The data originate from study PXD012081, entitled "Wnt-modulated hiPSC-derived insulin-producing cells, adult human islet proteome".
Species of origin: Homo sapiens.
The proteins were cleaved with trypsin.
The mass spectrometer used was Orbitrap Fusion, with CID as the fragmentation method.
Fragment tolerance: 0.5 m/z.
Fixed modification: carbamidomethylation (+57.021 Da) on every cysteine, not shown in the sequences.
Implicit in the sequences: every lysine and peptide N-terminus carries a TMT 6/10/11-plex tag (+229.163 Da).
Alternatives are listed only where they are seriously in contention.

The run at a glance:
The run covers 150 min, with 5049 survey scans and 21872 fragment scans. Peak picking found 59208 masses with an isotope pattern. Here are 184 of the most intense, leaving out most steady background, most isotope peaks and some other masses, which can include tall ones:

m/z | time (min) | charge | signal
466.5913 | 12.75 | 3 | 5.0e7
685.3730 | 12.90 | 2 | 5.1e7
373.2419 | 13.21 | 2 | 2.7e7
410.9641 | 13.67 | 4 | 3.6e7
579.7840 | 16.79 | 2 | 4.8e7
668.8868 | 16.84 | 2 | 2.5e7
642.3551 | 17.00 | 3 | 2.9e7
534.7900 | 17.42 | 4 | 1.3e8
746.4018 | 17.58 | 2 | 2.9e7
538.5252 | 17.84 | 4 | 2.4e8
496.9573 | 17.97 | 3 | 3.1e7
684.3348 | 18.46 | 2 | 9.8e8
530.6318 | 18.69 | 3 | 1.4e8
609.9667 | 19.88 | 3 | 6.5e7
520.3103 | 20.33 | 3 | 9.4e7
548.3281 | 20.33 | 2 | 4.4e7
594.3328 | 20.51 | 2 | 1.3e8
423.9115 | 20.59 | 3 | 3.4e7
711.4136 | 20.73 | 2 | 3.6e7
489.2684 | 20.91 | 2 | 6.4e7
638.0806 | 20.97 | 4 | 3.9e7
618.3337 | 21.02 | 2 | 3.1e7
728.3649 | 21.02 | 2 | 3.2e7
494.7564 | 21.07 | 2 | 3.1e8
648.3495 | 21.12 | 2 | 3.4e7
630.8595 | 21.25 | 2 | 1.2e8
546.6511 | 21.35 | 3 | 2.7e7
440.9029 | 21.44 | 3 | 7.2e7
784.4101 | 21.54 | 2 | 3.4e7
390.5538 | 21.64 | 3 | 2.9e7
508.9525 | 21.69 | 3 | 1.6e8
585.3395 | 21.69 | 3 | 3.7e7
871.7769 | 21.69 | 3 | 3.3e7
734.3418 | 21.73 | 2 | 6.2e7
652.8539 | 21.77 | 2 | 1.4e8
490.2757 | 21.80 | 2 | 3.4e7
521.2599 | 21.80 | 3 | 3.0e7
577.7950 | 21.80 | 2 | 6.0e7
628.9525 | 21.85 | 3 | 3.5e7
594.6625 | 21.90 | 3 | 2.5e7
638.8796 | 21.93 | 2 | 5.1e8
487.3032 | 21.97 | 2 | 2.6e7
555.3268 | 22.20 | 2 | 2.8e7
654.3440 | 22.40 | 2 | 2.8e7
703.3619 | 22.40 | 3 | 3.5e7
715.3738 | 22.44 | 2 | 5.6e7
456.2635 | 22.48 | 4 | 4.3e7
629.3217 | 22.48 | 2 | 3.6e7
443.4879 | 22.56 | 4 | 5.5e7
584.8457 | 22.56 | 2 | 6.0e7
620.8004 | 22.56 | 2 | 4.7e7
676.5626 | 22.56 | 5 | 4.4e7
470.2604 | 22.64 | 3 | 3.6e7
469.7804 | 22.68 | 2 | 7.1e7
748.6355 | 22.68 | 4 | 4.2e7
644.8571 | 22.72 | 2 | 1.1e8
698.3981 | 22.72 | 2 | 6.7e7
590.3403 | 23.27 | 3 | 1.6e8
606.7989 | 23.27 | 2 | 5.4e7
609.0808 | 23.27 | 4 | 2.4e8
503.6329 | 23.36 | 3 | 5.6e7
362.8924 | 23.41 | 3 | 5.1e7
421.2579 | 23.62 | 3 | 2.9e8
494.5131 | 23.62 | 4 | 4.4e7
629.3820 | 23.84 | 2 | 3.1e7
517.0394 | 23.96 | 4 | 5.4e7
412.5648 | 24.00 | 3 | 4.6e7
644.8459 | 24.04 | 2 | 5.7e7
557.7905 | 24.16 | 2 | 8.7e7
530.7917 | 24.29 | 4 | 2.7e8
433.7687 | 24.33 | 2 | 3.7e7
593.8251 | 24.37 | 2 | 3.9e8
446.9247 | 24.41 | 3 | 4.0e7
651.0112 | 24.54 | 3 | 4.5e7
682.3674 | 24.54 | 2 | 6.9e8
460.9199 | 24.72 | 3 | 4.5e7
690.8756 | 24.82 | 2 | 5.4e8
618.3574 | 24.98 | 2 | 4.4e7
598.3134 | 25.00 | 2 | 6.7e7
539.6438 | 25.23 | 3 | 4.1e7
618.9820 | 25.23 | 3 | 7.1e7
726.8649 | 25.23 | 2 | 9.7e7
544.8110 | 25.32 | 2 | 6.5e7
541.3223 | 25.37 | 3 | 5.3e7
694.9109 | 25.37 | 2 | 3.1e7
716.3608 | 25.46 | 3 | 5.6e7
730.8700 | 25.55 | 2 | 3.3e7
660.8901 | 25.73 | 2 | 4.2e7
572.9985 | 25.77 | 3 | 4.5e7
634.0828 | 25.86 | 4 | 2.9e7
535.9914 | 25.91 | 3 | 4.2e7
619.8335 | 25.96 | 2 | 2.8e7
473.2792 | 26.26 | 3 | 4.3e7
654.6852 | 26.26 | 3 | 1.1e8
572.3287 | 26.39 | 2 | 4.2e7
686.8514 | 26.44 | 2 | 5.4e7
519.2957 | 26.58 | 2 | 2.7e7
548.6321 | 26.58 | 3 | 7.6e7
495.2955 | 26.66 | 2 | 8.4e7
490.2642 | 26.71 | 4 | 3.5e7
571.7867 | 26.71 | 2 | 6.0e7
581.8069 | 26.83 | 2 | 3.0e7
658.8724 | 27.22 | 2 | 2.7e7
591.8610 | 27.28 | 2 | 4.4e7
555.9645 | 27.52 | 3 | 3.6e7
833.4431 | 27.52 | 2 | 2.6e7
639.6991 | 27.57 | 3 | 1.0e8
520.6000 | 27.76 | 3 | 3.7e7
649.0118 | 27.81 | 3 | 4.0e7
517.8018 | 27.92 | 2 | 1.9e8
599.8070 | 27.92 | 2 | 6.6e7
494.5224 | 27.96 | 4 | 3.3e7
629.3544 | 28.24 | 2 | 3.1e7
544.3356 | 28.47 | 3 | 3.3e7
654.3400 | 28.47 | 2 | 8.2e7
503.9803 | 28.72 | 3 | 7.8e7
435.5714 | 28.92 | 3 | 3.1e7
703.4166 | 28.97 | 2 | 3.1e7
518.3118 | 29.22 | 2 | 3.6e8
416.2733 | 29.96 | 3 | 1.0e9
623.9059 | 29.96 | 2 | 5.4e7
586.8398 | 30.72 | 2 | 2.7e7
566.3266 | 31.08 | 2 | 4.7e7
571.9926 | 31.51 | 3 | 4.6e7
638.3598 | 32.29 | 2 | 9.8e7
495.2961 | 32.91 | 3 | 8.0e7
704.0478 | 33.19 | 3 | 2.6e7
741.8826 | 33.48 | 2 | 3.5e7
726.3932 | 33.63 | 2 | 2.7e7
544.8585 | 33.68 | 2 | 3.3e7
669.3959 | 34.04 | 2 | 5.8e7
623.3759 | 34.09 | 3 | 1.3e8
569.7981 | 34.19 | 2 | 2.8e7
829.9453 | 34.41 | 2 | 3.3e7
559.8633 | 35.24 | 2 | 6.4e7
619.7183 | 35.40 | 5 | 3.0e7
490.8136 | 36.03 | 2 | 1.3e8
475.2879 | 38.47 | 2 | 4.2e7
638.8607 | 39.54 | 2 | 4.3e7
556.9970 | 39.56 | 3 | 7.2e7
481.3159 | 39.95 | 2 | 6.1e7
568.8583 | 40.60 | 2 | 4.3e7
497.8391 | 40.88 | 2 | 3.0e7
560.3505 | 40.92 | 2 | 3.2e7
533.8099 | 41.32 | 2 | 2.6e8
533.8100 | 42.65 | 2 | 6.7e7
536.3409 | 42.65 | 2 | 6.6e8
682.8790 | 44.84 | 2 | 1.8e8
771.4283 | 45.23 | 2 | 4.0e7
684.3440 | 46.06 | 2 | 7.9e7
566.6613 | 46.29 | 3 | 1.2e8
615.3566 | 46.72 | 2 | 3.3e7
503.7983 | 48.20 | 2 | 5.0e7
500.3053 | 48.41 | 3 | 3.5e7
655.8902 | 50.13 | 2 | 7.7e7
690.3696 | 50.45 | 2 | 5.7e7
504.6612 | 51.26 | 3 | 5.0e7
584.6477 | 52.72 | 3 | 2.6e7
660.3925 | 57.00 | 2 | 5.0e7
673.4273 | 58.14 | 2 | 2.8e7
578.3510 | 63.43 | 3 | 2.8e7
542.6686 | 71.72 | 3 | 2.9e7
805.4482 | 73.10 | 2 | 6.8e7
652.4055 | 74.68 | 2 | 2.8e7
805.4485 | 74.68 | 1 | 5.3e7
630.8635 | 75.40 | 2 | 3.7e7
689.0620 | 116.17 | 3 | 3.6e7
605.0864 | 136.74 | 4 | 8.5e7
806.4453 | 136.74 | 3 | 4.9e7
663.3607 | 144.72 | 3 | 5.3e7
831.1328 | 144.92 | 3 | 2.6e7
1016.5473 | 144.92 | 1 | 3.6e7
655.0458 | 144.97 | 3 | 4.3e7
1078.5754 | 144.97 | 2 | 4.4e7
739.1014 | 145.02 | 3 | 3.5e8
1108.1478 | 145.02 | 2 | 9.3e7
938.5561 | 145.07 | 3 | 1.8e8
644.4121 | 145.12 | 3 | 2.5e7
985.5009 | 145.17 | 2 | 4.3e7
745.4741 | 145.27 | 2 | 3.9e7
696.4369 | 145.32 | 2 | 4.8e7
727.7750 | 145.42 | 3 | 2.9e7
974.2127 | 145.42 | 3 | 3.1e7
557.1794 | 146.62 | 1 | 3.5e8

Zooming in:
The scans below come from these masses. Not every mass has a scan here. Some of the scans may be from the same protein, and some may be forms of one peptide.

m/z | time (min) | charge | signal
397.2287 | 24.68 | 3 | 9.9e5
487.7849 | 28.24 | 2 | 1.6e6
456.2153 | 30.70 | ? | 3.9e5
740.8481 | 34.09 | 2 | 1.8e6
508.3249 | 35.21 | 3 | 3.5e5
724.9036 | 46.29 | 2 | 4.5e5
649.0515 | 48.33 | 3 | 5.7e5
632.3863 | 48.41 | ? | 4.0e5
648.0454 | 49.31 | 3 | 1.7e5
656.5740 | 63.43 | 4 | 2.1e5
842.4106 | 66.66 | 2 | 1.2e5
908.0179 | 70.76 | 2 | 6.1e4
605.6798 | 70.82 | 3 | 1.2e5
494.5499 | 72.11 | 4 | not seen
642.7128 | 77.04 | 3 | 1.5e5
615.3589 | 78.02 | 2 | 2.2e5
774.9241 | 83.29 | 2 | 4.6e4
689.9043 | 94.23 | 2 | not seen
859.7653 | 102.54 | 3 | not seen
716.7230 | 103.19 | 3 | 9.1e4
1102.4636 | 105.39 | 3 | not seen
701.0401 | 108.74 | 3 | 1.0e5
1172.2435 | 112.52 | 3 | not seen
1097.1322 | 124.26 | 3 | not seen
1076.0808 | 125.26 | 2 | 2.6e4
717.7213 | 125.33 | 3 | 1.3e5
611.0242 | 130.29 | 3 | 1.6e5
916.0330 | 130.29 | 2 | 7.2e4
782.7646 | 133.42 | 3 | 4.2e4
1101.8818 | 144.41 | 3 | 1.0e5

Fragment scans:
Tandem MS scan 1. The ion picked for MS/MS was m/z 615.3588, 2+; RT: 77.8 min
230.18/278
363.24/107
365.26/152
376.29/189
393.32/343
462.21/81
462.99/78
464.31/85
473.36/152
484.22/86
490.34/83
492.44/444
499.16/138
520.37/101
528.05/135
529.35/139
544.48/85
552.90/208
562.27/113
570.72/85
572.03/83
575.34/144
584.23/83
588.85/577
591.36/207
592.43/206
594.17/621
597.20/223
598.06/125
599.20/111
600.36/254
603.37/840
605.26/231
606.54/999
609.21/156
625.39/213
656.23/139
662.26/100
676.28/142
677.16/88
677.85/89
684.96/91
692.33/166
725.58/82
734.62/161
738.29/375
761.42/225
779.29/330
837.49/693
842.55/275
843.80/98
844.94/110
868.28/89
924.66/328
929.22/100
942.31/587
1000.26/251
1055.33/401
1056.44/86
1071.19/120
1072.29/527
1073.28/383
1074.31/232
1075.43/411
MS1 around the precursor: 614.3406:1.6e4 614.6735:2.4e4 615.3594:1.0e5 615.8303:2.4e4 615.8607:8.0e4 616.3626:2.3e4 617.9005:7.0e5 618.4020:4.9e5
Match: YVLSSYLR (confidence 0.99)
Source protein: DNA replication complex GINS protein SLD5 (GINS4, Q9BRT9)
What each peak is: y5 (625.39), y6 (738.29), y7 (837.49), b1 (393.32), b3 (605.26), b4 (692.33), b5 (779.29), b6 (942.31), b7 (1055.33), b5-H2O (761.42), a1 (365.26), a2 (464.31), precursor-H2O++ (606.54), b7 iso1 (1056.44)

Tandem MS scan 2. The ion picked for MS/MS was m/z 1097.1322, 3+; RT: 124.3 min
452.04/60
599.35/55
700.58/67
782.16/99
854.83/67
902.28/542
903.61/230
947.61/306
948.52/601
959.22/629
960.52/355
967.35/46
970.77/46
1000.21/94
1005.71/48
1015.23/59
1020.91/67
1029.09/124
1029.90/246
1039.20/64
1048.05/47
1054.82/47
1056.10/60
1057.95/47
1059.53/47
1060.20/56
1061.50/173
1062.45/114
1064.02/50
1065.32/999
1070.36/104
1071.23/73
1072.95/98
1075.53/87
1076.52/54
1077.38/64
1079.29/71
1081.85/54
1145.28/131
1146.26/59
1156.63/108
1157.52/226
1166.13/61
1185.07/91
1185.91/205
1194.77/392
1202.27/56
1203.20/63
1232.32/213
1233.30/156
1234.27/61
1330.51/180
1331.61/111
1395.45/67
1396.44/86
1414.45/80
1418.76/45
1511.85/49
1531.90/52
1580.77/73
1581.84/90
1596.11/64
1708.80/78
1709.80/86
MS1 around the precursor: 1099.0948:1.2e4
Match: ACESCYTTQSYQWYSWGPPNMQCR (confidence 0.90)
Source protein: Metastasis-associated protein MTA1 (MTA1, Q13330)
What each peak is: y7 (902.28), y8 (959.22), y10 (1232.32), y11 (1395.45), b6 (1000.21), b8 (1202.27), b9 (1330.51), b12++ (854.83), b13++ (947.61), b14++ (1029.90), b15++ (1072.95), b17++ (1194.77), y12-H2O++ (782.16), y9 or y18++ (1145.28), b17-H2O++ or b17-NH3++ (1185.91), y10 iso1 (1233.30), b9 iso1 (1331.61)

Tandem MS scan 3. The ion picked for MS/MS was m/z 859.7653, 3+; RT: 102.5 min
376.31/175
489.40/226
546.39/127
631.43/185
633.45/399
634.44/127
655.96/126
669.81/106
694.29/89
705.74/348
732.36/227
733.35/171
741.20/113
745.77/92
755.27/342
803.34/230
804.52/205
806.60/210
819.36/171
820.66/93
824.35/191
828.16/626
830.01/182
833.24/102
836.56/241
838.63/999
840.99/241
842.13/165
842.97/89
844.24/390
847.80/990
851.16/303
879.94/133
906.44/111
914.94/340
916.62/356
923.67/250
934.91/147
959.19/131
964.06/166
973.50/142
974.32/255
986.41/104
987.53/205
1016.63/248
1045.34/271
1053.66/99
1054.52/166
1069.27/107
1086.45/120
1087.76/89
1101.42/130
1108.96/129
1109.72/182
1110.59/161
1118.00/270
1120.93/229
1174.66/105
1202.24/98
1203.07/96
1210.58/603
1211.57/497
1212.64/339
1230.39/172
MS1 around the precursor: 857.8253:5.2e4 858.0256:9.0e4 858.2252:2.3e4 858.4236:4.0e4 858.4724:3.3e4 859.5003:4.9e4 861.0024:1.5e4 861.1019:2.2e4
Match: IQCPNQGCEAVYSSVSGLK with a sodium ion in place of a proton (+21.982 Da); the site is not settled (confidence 0.90)
Source protein: Zinc finger protein 512 (ZNF512, Q96ME7)
What each peak is: y1 (376.31), y2 (489.40), y3 (546.39), y4 (633.45), y5 (732.36), y6 (819.36), y7 (906.44), y16++ (974.32), y18++ (1118.00), b3 (631.43), b9++ (669.81), b10++ (705.74), b11++ (755.27), b12++ (836.56), b13++ (879.94), b14++ (923.67), b16++ (1016.63), y4 iso1 (634.44)

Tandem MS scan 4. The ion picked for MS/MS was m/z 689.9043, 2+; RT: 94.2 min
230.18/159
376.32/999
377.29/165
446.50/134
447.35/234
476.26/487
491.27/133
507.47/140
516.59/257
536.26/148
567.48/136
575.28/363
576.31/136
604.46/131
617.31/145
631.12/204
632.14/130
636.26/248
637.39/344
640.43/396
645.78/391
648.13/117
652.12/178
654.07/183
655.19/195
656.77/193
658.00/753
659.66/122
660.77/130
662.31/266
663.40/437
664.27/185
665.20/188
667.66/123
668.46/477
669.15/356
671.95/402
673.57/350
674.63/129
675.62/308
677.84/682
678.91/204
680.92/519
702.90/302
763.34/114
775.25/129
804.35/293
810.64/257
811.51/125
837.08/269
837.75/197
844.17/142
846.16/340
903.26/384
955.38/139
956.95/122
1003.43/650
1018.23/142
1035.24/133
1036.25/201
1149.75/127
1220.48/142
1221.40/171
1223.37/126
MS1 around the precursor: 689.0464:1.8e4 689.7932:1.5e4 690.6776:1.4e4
Match: MDIIETAK (confidence 0.90)
Source protein: Phosphatidylcholine:ceramide cholinephosphotransferase 2 (SGMS2, Q8NHU3)
What each peak is: y1 (376.32), y2 (447.35), y6 (903.26), b2 (476.26), b7 (1003.43), precursor-H2O++ (680.92), y1 iso1 (377.29)

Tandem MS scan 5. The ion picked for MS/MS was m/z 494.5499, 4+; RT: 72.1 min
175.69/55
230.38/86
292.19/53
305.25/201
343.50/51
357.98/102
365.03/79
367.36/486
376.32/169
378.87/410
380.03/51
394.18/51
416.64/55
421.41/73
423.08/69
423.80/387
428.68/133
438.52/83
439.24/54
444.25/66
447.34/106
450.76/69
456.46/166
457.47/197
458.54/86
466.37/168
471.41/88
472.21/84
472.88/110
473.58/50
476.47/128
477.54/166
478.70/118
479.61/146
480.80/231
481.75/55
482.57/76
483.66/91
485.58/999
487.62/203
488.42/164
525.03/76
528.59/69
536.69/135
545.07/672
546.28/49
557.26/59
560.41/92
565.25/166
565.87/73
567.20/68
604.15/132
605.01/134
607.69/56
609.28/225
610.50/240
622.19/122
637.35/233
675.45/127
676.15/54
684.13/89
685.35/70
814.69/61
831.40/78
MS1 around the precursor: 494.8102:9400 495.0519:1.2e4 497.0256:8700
Match: HLEFMNQLKK (confidence 0.99)
Source protein: Kinesin light chain 1 (KLC1, Q07866)
What each peak is: y1 (376.32), y3++ (423.80), y5++ (545.07), y6++ (610.50), y7++ (684.13), y7+++ (456.46), b1 (367.36), b3 (609.28), b3++ (305.25), b4++ (378.87), b5++ (444.25), b7++ (565.25), b8++ (622.19)

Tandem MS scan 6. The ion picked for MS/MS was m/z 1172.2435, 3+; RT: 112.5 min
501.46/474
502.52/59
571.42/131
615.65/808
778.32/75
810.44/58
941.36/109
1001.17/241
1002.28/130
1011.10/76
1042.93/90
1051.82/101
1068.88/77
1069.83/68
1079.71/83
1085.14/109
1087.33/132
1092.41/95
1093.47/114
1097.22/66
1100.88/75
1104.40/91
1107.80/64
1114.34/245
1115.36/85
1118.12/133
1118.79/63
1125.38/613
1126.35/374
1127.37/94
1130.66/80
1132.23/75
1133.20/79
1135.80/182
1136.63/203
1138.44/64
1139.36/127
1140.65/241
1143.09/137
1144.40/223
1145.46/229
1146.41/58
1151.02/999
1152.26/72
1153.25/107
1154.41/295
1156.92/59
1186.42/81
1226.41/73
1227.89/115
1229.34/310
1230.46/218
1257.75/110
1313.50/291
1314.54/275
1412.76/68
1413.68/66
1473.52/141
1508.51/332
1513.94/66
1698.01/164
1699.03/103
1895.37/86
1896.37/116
Match: RDPSSNDIN[Deamidated]GGM[Oxidation]EPTPSTVSTPSPSADLLGLR (confidence 0.50) / RDPSSN[Deamidated]DINGGM[Oxidation]EPTPSTVSTPSPSADLLGLR (confidence 0.20)
Same sequence; the site is what is uncertain.
Source protein: AP-2 complex subunit alpha-1 (AP2A1, O95782), if the peptide is right
What each peak is under the best match: y5 (571.42), y9 (941.36), y11 (1125.38), y12 (1226.41), y13 (1313.50), y14 (1412.76), y25++ (1257.75), b7++ (501.46), b8 (1114.34), b9 (1229.34), b9++ (615.65), b13++ (810.44), b18++ (1051.82), b20++ (1145.46), b8-NH3 (1097.22), b12-NH3 (1473.52), b18-H2O++ (1042.93), b19-H2O++ (1092.41), b20-H2O++ (1135.80), b21-H2O++ (1186.42), b7 or b17++ (1001.17), b8 iso1 (1115.36), y11 iso1 (1126.35), b9 iso1 (1230.46), y13 iso1 (1314.54), y14 iso1 (1413.68)

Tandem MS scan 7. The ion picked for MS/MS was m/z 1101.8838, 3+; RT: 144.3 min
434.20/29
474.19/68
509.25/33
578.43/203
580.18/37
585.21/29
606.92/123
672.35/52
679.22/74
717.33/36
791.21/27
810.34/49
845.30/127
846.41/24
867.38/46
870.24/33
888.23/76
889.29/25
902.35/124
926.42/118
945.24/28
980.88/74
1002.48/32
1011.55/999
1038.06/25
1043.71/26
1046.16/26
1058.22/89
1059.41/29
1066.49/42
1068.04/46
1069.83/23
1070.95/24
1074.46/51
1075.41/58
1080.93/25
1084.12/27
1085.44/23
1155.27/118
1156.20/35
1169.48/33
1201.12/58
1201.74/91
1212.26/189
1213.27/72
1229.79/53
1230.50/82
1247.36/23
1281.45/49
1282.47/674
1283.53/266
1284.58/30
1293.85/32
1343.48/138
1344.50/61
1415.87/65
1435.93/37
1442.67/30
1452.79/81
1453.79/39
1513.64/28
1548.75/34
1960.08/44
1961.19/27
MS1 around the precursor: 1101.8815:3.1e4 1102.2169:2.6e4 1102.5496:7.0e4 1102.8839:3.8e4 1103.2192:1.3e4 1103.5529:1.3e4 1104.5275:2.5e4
Match: GFP[Oxidation]GIQGPP[Oxidation]GLP[Oxidation]GP[Oxidation]PGAAVMGPP[Oxidation]GPP[Oxidation]GFP[Oxidation]GER (confidence 0.40)
Source protein: Collagen alpha-5(IV) chain (COL4A5, P29400), if the peptide is right
What each peak is: y4 (474.19), y7 (791.21), y8 (888.23), y9 (945.24), y10 (1058.22), y11 (1155.27), y11++ (578.43), y12 (1212.26), y12++ (606.92), y13 (1343.48), y13++ (672.35), y14 (1442.67), y15 (1513.64), y19++ (926.42), y21++ (1011.55), y22++ (1068.04), y25++ (1201.74), y26++ (1230.50), b2 (434.20), b5 (717.33), b6 (845.30), b7 (902.35), b10 (1169.48), b11 (1282.47), b13 (1452.79), b19++ (980.88), b6 iso1 (846.41), y8 iso1 (889.29), y10 iso1 (1059.41), y11 iso1 (1156.20), y12 iso1 (1213.27), b11 iso1 (1283.53), y13 iso1 (1344.50), b13 iso1 (1453.79)

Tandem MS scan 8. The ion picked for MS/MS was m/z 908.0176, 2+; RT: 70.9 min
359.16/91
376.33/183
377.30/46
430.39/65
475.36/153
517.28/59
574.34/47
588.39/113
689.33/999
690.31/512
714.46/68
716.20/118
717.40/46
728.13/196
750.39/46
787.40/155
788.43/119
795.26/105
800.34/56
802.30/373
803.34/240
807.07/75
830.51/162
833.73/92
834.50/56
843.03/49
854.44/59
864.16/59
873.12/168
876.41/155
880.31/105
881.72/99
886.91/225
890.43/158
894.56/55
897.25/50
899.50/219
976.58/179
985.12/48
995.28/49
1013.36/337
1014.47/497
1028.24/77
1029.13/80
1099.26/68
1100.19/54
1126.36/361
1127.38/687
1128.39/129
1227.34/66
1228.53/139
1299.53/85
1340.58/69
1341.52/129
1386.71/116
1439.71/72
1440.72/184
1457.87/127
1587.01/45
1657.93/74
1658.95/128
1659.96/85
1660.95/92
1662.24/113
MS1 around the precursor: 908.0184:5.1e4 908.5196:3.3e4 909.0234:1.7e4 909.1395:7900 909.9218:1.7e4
Match: EASGDLPEAQIVK (confidence 0.99)
Source protein: Nuclear pore complex protein Nup98-Nup96 (NUP98, P52948)
What each peak is: y1 (376.33), y2 (475.36), y3 (588.39), y4 (716.20), y5 (787.40), y7 (1013.36), y8 (1126.36), b1 (359.16), b2 (430.39), b3 (517.28), b4 (574.34), b5 (689.33), b6 (802.30), b8 (1028.24), b9 (1099.26), b10 (1227.34), b11 (1340.58), y1 iso1 (377.30), b5 iso1 (690.31), y4 iso1 (717.40), b6 iso1 (803.34), b9 iso1 (1100.19)

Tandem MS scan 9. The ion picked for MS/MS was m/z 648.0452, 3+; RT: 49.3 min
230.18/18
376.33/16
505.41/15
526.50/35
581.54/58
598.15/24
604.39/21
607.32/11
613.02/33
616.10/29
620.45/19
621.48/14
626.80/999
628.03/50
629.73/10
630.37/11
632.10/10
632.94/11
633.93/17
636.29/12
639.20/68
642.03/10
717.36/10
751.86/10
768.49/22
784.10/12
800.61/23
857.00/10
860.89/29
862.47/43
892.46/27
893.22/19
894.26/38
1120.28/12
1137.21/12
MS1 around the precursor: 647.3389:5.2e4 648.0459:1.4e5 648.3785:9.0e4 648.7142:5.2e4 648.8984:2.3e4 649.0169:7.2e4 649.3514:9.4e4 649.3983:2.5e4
Match: IAQRPGPM[Oxidation]ELVEK (confidence 0.90)
Source protein: Isoform 4 of Myocardin-related transcription factor B (MRTFB, Q9ULH7-4) (or a close relative)
What each peak is: y3 (604.39), y12++ (800.61)

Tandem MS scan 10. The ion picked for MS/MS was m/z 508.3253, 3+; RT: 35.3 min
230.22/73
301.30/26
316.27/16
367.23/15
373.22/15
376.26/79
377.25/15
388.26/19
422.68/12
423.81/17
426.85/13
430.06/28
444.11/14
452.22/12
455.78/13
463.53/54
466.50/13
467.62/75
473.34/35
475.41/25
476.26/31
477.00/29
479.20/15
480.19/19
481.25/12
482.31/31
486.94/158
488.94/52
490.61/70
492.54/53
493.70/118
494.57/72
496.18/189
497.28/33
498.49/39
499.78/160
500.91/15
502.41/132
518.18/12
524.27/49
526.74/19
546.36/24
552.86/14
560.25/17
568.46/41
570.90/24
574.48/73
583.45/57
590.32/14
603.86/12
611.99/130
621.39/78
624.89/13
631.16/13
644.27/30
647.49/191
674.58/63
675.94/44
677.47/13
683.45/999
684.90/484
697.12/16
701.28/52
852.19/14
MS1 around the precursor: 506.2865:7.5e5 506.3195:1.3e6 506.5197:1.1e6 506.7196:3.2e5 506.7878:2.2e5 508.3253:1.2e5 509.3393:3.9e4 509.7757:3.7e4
Match: ASMASLKK (confidence 0.99)
Source protein: La-related protein 7 (LARP7, Q4G0J3)
What each peak is: y1 (376.26), y4++ (467.62), y6++ (568.46), y7++ (611.99), b1 (301.30), b7++ (574.48), y5-H2O++ (493.70), precursor-H2O+++ (502.41), y1 iso1 (377.25)

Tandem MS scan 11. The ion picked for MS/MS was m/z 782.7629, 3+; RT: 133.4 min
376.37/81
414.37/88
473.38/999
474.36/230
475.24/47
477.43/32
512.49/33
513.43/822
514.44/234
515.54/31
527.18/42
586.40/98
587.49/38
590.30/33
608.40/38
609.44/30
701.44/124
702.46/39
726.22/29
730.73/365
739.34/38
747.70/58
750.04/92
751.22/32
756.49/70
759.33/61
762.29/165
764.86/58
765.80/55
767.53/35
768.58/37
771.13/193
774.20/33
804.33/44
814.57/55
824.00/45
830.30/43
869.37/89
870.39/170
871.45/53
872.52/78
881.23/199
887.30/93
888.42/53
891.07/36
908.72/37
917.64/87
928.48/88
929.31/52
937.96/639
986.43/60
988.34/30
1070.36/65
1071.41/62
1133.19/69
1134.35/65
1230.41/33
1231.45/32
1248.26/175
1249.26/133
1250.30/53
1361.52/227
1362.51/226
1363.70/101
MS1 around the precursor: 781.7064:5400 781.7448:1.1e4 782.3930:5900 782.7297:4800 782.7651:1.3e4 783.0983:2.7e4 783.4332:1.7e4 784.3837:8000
Match: AIVPPYSLCQTGEDLPK (confidence 0.99)
Source protein: OTU domain-containing protein 4 (OTUD4, Q01804)
What each peak is: y1 (376.37), y2 (473.38), y3 (586.40), y4 (701.44), y14++ (917.64), b2 (414.37), b3 (513.43), b11++ (730.73), b14++ (881.23), b15++ (937.96), b12-H2O++ (750.04), b13-H2O++ (814.57), b15-H2O++ (928.48), y13++ or y6-H2O (869.37), y2 iso1 (474.36), b3 iso1 (514.44), y3 iso1 (587.49), y4 iso1 (702.46)

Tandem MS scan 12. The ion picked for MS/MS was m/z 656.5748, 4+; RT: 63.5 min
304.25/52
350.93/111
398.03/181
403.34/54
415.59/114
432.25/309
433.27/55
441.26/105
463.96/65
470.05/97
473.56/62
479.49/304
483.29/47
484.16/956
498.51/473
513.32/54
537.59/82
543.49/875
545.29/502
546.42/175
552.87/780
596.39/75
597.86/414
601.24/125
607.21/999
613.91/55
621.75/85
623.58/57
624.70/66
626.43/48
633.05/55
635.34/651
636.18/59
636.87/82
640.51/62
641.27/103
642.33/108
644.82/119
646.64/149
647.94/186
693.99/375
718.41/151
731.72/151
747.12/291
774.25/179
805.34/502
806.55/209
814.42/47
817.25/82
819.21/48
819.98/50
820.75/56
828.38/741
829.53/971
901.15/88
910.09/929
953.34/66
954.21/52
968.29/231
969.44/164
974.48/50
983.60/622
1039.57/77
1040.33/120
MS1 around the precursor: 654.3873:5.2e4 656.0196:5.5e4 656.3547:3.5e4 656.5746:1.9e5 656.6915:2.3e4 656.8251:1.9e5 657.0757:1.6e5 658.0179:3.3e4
Match: RAQDEHPQEDGYYFLLQER (confidence 0.99)
Source protein: Unconventional myosin-IXb (MYO9B, Q13459)
What each peak is: y2 (304.25), y3 (432.25), y4 (545.29), y6 (805.34), y6++ (403.34), y7 (968.29), y15+++ (642.33), b4++ (350.93), b5++ (415.59), b8++ (596.39), b9+++ (441.26), b10++ (718.41), b10+++ (479.49), b11++ (747.12), b11+++ (498.51), b12++ (828.38), b12+++ (552.87), b13++ (910.09), b13+++ (607.21), b14++ (983.60), b15++ (1040.33), b15+++ (693.99), b16+++ (731.72), b17+++ (774.25), b18+++ (817.25), y5-H2O (640.51), y5-NH3 (641.27), b13-H2O++ (901.15), b14-H2O++ (974.48), y13++ or b5 (829.53), y3 iso1 (433.27), y4 iso1 (546.42), y7 iso1 (969.44)

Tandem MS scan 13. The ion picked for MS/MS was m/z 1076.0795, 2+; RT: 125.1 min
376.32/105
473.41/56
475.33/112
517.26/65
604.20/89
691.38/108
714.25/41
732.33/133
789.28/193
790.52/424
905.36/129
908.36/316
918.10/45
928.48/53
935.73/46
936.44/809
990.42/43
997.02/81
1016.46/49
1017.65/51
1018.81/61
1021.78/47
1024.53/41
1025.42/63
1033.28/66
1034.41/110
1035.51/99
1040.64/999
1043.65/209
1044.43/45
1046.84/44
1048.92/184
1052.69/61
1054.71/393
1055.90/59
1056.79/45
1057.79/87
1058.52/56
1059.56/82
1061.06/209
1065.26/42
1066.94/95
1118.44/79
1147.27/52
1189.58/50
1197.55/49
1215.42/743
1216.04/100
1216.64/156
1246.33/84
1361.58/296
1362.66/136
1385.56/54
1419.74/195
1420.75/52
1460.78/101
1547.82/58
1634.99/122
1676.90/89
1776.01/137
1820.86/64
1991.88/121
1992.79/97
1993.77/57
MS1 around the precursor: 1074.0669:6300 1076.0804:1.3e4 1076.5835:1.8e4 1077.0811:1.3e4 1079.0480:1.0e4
Match: TWSQGFPGGVDVSEVK (confidence 0.99)
Source protein: TOM1-like protein 1 (TOM1L1, O75674)
What each peak is: y1 (376.32), y2 (475.33), y4 (691.38), y5 (790.52), y6 (905.36), y9 (1118.44), y10 (1215.42), y12 (1419.74), y14 (1634.99), y15 (1820.86), b2 (517.26), b4 (732.33), b5 (789.28), b6 (936.44), b7 (1033.28), b11 (1361.58), b12 (1460.78), b14 (1676.90), b15 (1776.01), y8-H2O (1043.65), y10-H2O (1197.55), b4-H2O (714.25), b7-NH3 (1016.46), a6 (908.36), b3 or y3 (604.20), precursor-H2O++ (1066.94), y12 iso1 (1420.75)

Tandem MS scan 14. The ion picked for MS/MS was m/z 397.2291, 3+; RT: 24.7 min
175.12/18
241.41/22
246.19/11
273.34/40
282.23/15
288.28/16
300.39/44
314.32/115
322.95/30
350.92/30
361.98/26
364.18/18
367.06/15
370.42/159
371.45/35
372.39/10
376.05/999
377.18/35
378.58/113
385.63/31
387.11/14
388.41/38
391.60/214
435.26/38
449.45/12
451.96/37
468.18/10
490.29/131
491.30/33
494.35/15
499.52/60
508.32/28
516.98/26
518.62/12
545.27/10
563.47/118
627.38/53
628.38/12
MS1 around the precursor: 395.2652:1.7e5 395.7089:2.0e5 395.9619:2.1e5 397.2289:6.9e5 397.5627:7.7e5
Match: FLHQM[Oxidation]IR (confidence 0.99)
Source protein: WASH complex subunit 5 (WASHC5, Q12768)
What each peak is: y3 (435.26), y4 (563.47), y5++ (350.92), b2 (490.29), b3 (627.38), b3++ (314.32), b4++ (378.58), b5++ (451.96), b6++ (508.32), precursor-H2O+++ (391.60), b2 iso1 (491.30), b3 iso1 (628.38)

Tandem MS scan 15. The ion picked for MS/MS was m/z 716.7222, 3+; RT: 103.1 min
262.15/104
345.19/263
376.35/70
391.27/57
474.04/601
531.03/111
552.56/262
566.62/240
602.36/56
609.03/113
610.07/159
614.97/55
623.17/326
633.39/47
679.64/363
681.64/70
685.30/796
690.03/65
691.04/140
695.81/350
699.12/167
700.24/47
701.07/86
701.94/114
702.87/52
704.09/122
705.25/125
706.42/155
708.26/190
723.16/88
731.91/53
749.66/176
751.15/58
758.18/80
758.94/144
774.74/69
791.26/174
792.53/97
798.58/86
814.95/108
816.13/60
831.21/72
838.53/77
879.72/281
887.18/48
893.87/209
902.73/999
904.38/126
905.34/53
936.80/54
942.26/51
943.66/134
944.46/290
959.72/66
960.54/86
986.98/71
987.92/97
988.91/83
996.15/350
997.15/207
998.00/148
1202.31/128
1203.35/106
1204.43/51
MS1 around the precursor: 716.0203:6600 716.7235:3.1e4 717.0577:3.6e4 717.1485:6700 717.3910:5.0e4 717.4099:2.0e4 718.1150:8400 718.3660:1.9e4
Match: N[Deamidated]EKDNALLSAIEESR (confidence 0.80) / NEKDN[Deamidated]ALLSAIEESR (confidence 0.15)
Same sequence; the site is what is uncertain.
Source protein: Nuclear pore complex protein Nup93 (NUP93, Q8N1F7)
What each peak is under the best match: y2 (262.15), y3 (391.27), y5 (633.39), y6 (704.09), y7 (791.26), y8 (904.38), y11 (1202.31), y14++ (902.73), b1 (345.19), b2 (474.04), b3 (831.21), b5++ (531.03), b7++ (623.17), b8++ (679.64), b9++ (723.16), b10++ (758.18), b11++ (814.95), b12++ (879.72), b13++ (944.46), b14++ (987.92), y8 iso1 (905.34), y11 iso1 (1203.35)

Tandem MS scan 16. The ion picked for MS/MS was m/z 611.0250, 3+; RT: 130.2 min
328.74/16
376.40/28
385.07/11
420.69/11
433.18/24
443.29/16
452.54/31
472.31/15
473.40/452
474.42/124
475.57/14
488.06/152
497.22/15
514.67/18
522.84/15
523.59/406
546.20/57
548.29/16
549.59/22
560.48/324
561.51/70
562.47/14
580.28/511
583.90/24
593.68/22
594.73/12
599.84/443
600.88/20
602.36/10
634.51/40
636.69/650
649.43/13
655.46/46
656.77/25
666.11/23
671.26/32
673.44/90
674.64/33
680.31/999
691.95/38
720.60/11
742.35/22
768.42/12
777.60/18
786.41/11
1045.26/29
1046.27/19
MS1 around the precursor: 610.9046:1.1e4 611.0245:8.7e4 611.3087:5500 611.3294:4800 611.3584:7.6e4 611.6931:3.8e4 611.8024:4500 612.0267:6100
Match: ESDQTLAALLSPK (confidence 0.99)
Source protein: Isoform A of Protein SON (SON, P18583-2) (or a close relative)
What each peak is: y1 (376.40), y2 (473.40), y3 (560.48), y4 (673.44), b6++ (452.54), b7++ (488.06), b8++ (523.59), b9++ (580.28), b10++ (636.69), b11++ (680.31), y4-H2O (655.46), y2 iso1 (474.42)

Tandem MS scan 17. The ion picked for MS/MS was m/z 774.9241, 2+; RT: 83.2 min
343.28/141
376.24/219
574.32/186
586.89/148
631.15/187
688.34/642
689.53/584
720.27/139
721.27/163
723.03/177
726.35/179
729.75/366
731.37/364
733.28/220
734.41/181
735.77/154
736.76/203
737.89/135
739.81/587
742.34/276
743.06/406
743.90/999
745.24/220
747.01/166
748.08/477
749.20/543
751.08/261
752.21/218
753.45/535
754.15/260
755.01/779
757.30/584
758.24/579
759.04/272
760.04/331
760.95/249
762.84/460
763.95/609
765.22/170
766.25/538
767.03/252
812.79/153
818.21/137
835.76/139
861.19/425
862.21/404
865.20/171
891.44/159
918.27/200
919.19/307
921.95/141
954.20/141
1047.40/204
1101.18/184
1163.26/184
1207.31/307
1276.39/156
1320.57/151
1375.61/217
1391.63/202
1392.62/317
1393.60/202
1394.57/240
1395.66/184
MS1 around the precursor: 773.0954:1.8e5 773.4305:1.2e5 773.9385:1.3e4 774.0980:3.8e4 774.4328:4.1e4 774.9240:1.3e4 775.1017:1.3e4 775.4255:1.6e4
Match: LCQTEGPFLVR (confidence 0.55) / IGTCTRGWGRR (confidence 0.05)
More than one sequence is compatible with the scan.
Source protein: Sodium- and chloride-dependent taurine transporter (SLC6A6, P31641), if the peptide is right
What each peak is under the best match: y6 (688.34), b1 (343.28), b5 (861.19), b3 or y5 (631.15), b6 or y8 (918.27), precursor-H2O++ (766.25)

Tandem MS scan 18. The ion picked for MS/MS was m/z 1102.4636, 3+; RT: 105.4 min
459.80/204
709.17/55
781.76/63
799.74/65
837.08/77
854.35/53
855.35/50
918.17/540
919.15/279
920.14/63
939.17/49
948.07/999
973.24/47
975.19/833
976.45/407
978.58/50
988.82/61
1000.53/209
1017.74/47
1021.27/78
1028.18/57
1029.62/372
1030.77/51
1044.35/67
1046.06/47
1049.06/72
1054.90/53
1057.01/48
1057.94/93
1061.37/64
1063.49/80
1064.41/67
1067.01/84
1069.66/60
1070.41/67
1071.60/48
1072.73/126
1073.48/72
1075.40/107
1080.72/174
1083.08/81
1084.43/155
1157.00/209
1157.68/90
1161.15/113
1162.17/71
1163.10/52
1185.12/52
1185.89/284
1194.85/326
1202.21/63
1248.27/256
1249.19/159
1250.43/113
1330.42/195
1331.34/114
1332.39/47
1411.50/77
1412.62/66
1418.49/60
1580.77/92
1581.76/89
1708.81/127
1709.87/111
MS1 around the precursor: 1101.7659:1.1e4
Against scan 2, this peptide measures about 15.99 Da heavier. Shared peaks include scan 2's b8, b9, b13++, b14++, b15++ and b17++. Moved by the same mass: that scan's y7 to 918.17, y8 to 975.19, y10 to 1248.27, y11 to 1411.50.
Match: ACESCYTTQSYQWYSWGPPNM[Oxidation]QCR (confidence 0.90)
Source protein: Metastasis-associated protein MTA1 (MTA1, Q13330)
What each peak is: y7 (918.17), y7++ (459.80), y8 (975.19), y9 (1161.15), y10 (1248.27), y11 (1411.50), b5 (837.08), b8 (1202.21), b9 (1330.42), b12 (1708.81), b13++ (948.07), b14++ (1029.62), b15++ (1072.73), b17++ (1194.85), b16-H2O++ (1157.00), b17-H2O++ or b17-NH3++ (1185.89), y7 iso1 (919.15), y9 iso1 (1162.17), y10 iso1 (1249.19), b9 iso1 (1331.34), y11 iso1 (1412.62), b12 iso1 (1709.87)

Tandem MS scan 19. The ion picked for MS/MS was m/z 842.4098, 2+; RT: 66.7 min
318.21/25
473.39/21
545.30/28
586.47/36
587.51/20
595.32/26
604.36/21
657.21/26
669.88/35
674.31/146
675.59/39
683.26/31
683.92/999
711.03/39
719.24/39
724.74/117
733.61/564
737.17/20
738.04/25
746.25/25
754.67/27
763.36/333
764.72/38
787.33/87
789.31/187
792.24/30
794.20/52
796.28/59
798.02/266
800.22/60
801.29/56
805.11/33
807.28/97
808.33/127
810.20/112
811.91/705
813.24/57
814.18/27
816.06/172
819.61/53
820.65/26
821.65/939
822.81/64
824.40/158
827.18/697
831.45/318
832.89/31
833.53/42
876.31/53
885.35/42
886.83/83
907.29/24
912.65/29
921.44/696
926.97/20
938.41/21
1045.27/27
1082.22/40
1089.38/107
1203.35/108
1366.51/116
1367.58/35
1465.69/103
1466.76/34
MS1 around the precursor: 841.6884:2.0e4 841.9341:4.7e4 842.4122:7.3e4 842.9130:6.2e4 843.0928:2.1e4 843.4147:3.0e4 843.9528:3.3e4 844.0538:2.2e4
Match: TGDTGM[Oxidation]LPANYVEA (confidence 0.99)
Source protein: LIM and SH3 domain protein 1 (LASP1, Q14847)
What each peak is: y3 (318.21), y5 (595.32), y7 (763.36), b4 (604.36), b6 (808.33), b7 (921.44), b9 (1089.38), b11 (1366.51), b12 (1465.69), y7-NH3 (746.25), precursor-H2O++ (833.53), b11 iso1 (1367.58), b12 iso1 (1466.76)

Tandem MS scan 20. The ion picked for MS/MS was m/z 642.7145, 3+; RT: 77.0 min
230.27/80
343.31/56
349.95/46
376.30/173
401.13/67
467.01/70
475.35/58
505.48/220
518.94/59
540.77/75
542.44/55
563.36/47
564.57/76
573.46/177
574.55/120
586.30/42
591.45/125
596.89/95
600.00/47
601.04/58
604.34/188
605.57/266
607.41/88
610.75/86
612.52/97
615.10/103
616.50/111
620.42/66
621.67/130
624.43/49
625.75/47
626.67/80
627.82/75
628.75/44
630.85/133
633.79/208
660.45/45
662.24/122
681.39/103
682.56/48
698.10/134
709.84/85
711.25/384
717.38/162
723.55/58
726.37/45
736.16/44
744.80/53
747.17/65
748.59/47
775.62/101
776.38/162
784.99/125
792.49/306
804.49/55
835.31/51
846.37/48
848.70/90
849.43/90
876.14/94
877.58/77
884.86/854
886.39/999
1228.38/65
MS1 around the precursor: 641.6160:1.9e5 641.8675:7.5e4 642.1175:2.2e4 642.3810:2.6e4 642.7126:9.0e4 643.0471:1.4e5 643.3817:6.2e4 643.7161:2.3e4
Match: IAQRPGPMELVEK (confidence 0.99)
Source protein: Isoform 4 of Myocardin-related transcription factor B (MRTFB, Q9ULH7-4) (or a close relative)
What each peak is: y1 (376.30), y3 (604.34), y4 (717.38), y5 (846.37), y9++ (615.10), y12++ (792.49), b1 (343.31), b3 (542.44), b7++ (475.35), b8++ (540.77), b9++ (605.57), b10++ (662.24), b11++ (711.25), b12++ (776.38), y3-H2O (586.30), b4-NH3 (681.39), b4-NH3 iso1 (682.56)

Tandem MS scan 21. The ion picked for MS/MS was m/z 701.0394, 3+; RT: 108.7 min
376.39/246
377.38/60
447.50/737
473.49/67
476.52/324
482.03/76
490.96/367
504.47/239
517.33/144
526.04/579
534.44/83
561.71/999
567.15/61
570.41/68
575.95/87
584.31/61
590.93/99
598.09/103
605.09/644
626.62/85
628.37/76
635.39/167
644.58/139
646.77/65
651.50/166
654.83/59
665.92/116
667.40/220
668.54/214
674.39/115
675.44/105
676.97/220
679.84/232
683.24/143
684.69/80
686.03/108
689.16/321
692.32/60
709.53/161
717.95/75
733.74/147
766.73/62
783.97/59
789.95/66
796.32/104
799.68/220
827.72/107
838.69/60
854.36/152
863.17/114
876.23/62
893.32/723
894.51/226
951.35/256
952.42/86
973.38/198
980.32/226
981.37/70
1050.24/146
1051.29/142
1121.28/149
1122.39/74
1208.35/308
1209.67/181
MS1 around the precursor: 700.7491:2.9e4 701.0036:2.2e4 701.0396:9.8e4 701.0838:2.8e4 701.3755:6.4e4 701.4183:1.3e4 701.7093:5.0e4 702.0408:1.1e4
Match: LATCFEVASPEYQK (confidence 0.99)
Source protein: Alsin (ALS2, Q96Q42)
What each peak is: y1 (376.39), y2 (504.47), y3 (667.40), y4 (796.32), y5 (893.32), y5++ (447.50), y6 (980.32), y6++ (490.96), y8++ (575.95), b6 (951.35), b7 (1050.24), b8 (1121.28), b8++ (561.71), b9 (1208.35), b9++ (605.09), b11++ (717.95), b12++ (799.68), b13++ (863.17), b13-H2O++ (854.36), y7++ or b7++ (526.04), y1 iso1 (377.38), y5 iso1 (894.51), b6 iso1 (952.42), y6 iso1 (981.37), b8 iso1 (1122.39)

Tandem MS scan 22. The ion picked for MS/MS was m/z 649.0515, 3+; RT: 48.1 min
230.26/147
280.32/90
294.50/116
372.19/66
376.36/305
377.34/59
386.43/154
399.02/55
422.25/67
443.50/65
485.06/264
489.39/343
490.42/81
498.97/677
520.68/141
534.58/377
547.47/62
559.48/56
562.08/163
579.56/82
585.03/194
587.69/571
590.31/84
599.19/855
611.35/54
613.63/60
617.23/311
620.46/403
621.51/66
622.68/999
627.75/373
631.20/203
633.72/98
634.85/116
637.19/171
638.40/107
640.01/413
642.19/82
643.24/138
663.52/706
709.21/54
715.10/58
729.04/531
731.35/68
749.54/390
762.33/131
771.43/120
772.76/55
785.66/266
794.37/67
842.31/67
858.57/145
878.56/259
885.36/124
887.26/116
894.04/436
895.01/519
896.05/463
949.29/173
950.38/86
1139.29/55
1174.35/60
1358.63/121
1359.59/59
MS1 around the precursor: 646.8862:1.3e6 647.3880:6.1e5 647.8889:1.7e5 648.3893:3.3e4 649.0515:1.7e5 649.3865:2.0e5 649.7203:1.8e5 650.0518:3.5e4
Match: KPSPQAEEMLK (confidence 0.99)
Source protein: MAD2L1-binding protein (MAD2L1BP, Q15013)
What each peak is: y1 (376.36), y2 (489.39), y3 (620.46), y4 (749.54), y5 (878.56), y9++ (631.20), y10 (1358.63), b1++ (294.50), b3 (771.43), b3++ (386.43), b5++ (498.97), b6++ (534.58), b7++ (599.19), b8++ (663.52), b9++ (729.04), b10++ (785.66), a1 (559.48), y8++ or b1 (587.69), precursor-H2O+++ (643.24), y1 iso1 (377.34), y2 iso1 (490.42), y3 iso1 (621.51), y10 iso1 (1359.59)

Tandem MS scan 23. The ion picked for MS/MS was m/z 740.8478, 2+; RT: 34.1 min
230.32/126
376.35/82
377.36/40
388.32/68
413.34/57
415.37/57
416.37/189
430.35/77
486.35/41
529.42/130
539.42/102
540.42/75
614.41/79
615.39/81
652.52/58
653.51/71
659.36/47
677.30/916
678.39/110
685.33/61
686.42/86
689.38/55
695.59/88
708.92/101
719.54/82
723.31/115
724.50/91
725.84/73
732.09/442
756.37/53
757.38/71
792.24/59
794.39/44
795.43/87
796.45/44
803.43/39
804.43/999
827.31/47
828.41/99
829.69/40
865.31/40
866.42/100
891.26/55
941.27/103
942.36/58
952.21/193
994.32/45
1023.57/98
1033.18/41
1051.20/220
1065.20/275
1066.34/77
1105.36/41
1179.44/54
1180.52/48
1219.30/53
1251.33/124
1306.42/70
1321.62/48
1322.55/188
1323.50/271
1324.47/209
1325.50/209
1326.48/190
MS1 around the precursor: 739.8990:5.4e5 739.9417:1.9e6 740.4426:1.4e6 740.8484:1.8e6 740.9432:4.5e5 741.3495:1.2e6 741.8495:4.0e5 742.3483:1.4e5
Match: WLCDSCPASR (confidence 0.99)
Source protein: Neurobeachin-like protein 2 (NBEAL2, Q6ZNJ1)
What each peak is: y4 (430.35), y6 (677.30), y7 (792.24), y8 (952.21), y9 (1065.20), b1 (416.37), b2 (529.42), b3 (689.38), b4 (804.43), b5 (891.26), b9 (1306.42), y4-NH3 (413.34), y6-H2O (659.36), a1 (388.32), precursor-H2O++ (732.09), y6 iso1 (678.39), y9 iso1 (1066.34)

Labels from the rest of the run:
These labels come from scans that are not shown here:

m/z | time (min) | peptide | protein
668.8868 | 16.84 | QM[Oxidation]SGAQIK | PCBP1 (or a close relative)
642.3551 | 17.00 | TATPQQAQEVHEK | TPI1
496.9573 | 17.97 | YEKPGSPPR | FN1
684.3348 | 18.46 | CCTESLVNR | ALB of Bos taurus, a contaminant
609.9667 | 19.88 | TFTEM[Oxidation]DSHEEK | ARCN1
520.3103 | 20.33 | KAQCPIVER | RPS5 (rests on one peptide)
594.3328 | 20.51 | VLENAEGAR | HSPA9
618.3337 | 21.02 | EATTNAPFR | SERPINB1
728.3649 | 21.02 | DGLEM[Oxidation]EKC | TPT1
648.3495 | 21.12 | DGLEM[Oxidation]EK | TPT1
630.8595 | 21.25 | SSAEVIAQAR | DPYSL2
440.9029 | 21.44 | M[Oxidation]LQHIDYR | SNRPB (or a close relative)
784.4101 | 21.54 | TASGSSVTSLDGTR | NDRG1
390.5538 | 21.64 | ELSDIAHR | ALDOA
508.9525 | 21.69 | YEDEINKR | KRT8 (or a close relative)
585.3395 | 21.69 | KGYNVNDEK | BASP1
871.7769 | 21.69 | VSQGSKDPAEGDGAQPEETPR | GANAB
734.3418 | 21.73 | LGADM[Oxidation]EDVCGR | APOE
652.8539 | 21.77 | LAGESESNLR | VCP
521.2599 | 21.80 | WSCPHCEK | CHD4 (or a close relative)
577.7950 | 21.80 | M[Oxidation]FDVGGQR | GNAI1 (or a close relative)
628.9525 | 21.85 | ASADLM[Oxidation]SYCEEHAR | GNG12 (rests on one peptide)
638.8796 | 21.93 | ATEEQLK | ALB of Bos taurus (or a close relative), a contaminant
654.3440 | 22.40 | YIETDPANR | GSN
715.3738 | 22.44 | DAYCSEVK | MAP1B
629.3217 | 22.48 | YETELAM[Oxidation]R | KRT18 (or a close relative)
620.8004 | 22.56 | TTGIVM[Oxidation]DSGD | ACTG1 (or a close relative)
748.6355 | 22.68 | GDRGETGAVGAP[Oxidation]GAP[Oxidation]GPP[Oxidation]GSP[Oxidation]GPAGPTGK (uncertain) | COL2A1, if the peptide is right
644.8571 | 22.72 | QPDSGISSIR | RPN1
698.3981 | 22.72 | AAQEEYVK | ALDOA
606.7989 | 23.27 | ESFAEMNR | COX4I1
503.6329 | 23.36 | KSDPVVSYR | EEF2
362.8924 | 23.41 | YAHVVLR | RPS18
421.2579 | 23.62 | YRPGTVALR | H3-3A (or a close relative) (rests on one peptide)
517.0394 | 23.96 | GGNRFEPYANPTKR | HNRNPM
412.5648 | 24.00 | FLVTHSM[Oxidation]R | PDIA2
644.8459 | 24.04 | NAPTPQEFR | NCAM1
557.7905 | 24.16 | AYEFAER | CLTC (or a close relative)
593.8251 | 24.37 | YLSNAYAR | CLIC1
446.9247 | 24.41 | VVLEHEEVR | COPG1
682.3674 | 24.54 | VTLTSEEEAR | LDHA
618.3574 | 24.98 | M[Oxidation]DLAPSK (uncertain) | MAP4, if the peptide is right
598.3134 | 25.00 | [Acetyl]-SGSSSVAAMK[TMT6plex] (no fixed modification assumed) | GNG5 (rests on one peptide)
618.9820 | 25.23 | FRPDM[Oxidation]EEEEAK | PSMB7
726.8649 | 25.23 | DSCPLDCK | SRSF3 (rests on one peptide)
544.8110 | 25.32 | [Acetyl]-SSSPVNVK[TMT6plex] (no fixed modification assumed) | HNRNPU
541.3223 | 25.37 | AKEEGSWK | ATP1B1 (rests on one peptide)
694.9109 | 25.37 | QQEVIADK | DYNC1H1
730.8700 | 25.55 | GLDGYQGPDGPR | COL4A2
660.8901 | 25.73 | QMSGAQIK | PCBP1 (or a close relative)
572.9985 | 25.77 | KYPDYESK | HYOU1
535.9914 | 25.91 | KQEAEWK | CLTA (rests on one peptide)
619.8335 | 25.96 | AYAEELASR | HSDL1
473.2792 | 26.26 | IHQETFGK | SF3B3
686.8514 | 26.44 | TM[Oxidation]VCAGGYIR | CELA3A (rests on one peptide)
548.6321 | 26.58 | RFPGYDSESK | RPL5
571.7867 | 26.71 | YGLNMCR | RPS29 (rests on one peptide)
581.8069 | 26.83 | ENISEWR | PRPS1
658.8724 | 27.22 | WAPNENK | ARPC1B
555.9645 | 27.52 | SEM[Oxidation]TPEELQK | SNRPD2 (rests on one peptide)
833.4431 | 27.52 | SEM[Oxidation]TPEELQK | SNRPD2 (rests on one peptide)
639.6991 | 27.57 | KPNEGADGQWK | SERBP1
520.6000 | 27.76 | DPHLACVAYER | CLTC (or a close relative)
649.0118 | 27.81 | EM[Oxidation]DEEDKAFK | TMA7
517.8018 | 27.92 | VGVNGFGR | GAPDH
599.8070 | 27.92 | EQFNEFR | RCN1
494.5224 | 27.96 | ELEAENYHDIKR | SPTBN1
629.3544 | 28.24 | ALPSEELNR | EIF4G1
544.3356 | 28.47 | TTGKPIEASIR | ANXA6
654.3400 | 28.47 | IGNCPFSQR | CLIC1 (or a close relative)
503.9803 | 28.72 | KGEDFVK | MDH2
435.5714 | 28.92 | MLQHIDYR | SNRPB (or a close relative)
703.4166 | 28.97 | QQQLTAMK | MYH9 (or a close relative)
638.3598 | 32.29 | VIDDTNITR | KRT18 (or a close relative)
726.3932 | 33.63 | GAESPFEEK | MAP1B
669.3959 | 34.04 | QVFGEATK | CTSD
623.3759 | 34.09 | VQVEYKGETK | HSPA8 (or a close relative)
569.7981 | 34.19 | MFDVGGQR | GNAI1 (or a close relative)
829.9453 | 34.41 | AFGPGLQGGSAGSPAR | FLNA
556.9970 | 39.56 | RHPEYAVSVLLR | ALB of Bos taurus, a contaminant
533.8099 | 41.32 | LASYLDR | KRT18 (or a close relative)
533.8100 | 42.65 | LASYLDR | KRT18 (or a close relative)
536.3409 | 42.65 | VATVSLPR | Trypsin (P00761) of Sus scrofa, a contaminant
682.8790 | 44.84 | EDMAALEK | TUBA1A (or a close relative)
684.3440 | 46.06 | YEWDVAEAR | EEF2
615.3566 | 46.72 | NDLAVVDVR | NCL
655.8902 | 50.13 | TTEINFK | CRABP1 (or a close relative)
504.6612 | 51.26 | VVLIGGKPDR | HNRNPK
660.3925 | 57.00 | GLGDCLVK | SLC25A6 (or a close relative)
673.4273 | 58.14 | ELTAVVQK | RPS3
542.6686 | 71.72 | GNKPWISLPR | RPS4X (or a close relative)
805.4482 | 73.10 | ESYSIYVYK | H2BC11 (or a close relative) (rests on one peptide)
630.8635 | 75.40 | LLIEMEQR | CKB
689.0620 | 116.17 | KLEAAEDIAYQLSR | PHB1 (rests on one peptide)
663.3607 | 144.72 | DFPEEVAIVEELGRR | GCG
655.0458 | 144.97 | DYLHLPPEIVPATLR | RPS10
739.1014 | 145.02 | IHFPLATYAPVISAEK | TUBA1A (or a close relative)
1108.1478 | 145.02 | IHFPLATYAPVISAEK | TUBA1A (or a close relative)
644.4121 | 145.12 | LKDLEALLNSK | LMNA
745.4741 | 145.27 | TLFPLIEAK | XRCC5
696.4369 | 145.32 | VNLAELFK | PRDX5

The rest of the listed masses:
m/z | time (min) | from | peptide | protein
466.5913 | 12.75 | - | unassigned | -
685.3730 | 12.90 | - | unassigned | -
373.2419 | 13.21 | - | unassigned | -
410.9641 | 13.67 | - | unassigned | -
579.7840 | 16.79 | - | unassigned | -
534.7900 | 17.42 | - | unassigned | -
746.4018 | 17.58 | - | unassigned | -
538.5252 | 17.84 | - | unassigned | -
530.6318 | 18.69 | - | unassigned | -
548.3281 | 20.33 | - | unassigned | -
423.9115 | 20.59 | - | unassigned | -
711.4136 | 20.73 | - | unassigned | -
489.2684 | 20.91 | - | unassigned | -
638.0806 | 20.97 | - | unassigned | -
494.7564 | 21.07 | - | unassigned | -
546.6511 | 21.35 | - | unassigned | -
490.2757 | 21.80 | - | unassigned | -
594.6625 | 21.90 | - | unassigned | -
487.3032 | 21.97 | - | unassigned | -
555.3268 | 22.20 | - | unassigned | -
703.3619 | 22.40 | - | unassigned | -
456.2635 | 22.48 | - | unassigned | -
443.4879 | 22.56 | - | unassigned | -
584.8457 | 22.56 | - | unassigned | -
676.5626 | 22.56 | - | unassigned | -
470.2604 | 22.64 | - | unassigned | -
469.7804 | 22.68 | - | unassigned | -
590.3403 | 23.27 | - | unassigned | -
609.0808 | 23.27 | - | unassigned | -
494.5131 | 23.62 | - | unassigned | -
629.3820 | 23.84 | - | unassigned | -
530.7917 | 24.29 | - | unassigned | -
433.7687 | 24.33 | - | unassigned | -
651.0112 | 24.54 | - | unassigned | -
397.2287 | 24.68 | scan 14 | FLHQM[Oxidation]IR | WASHC5
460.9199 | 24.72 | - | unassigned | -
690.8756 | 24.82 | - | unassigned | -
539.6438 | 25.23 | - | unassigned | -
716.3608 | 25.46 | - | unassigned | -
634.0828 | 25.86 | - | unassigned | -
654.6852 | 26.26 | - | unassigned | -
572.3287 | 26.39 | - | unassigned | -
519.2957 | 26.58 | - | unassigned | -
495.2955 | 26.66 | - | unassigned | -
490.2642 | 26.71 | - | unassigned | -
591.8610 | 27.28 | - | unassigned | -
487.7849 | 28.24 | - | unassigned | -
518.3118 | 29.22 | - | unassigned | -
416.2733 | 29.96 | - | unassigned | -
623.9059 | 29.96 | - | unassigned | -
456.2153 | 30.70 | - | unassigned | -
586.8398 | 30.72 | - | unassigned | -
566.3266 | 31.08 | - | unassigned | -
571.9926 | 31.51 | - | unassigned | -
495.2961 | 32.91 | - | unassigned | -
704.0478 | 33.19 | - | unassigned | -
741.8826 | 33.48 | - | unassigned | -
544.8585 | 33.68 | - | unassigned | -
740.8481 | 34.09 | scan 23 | WLCDSCPASR | NBEAL2
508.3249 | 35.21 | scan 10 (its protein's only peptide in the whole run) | ASMASLKK | LARP7 (rests on one peptide)
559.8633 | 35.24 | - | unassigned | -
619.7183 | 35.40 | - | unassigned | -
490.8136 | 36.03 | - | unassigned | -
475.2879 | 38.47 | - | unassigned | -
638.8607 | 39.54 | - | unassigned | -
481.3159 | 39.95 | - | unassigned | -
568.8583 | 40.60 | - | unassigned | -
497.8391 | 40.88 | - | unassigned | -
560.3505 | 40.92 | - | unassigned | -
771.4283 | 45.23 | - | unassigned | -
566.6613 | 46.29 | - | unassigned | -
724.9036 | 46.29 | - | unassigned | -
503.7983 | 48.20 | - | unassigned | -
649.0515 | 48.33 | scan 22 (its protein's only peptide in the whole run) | KPSPQAEEMLK | MAD2L1BP (rests on one peptide)
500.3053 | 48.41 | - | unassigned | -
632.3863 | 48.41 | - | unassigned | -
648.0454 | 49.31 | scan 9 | IAQRPGPM[Oxidation]ELVEK | MRTFB (or a close relative)
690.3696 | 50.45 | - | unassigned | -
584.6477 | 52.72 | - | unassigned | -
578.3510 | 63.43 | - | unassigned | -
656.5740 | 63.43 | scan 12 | RAQDEHPQEDGYYFLLQER | MYO9B
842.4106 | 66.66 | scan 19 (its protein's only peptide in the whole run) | TGDTGM[Oxidation]LPANYVEA | LASP1 (rests on one peptide)
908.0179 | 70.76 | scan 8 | EASGDLPEAQIVK | NUP98
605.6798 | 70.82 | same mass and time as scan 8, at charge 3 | EASGDLPEAQIVK | NUP98
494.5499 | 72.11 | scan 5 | HLEFMNQLKK | KLC1
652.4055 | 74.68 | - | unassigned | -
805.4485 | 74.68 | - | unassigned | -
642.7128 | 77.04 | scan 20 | IAQRPGPMELVEK | MRTFB (or a close relative)
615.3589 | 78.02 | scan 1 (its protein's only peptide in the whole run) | YVLSSYLR | GINS4 (rests on one peptide)
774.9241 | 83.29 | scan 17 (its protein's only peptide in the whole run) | LCQTEGPFLVR (uncertain) | SLC6A6, if the peptide is right (rests on one peptide)
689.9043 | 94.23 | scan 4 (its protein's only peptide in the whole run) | MDIIETAK | SGMS2 (rests on one peptide)
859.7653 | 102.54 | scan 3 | IQCPNQGCEAVYSSVSGLK with a sodium ion in place of a proton (+21.982 Da); the site is not settled | ZNF512
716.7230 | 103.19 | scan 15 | N[Deamidated]EKDNALLSAIEESR (site uncertain) | NUP93
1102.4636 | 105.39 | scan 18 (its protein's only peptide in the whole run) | ACESCYTTQSYQWYSWGPPNM[Oxidation]QCR | MTA1 (rests on one peptide)
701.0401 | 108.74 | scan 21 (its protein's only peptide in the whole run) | LATCFEVASPEYQK | ALS2 (rests on one peptide)
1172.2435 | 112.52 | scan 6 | RDPSSNDIN[Deamidated]GGM[Oxidation]EPTPSTVSTPSPSADLLGLR (only a guess) | AP2A1, if the peptide is right
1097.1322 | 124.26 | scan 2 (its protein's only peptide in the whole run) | ACESCYTTQSYQWYSWGPPNMQCR | MTA1 (rests on one peptide)
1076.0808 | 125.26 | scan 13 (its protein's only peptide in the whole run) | TWSQGFPGGVDVSEVK | TOM1L1 (rests on one peptide)
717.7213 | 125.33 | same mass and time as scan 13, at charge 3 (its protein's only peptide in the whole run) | TWSQGFPGGVDVSEVK | TOM1L1 (rests on one peptide)
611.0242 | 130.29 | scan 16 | ESDQTLAALLSPK | SON (or a close relative)
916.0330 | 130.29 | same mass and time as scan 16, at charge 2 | ESDQTLAALLSPK | SON (or a close relative)
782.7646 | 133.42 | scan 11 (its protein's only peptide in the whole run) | AIVPPYSLCQTGEDLPK | OTUD4 (rests on one peptide)
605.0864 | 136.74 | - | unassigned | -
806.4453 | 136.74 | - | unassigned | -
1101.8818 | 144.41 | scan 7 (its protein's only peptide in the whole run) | GFP[Oxidation]GIQGPP[Oxidation]GLP[Oxidation]GP[Oxidation]PGAAVMGPP[Oxidation]GPP[Oxidation]GFP[Oxidation]GER (only a guess) | COL4A5, if the peptide is right (rests on one peptide)
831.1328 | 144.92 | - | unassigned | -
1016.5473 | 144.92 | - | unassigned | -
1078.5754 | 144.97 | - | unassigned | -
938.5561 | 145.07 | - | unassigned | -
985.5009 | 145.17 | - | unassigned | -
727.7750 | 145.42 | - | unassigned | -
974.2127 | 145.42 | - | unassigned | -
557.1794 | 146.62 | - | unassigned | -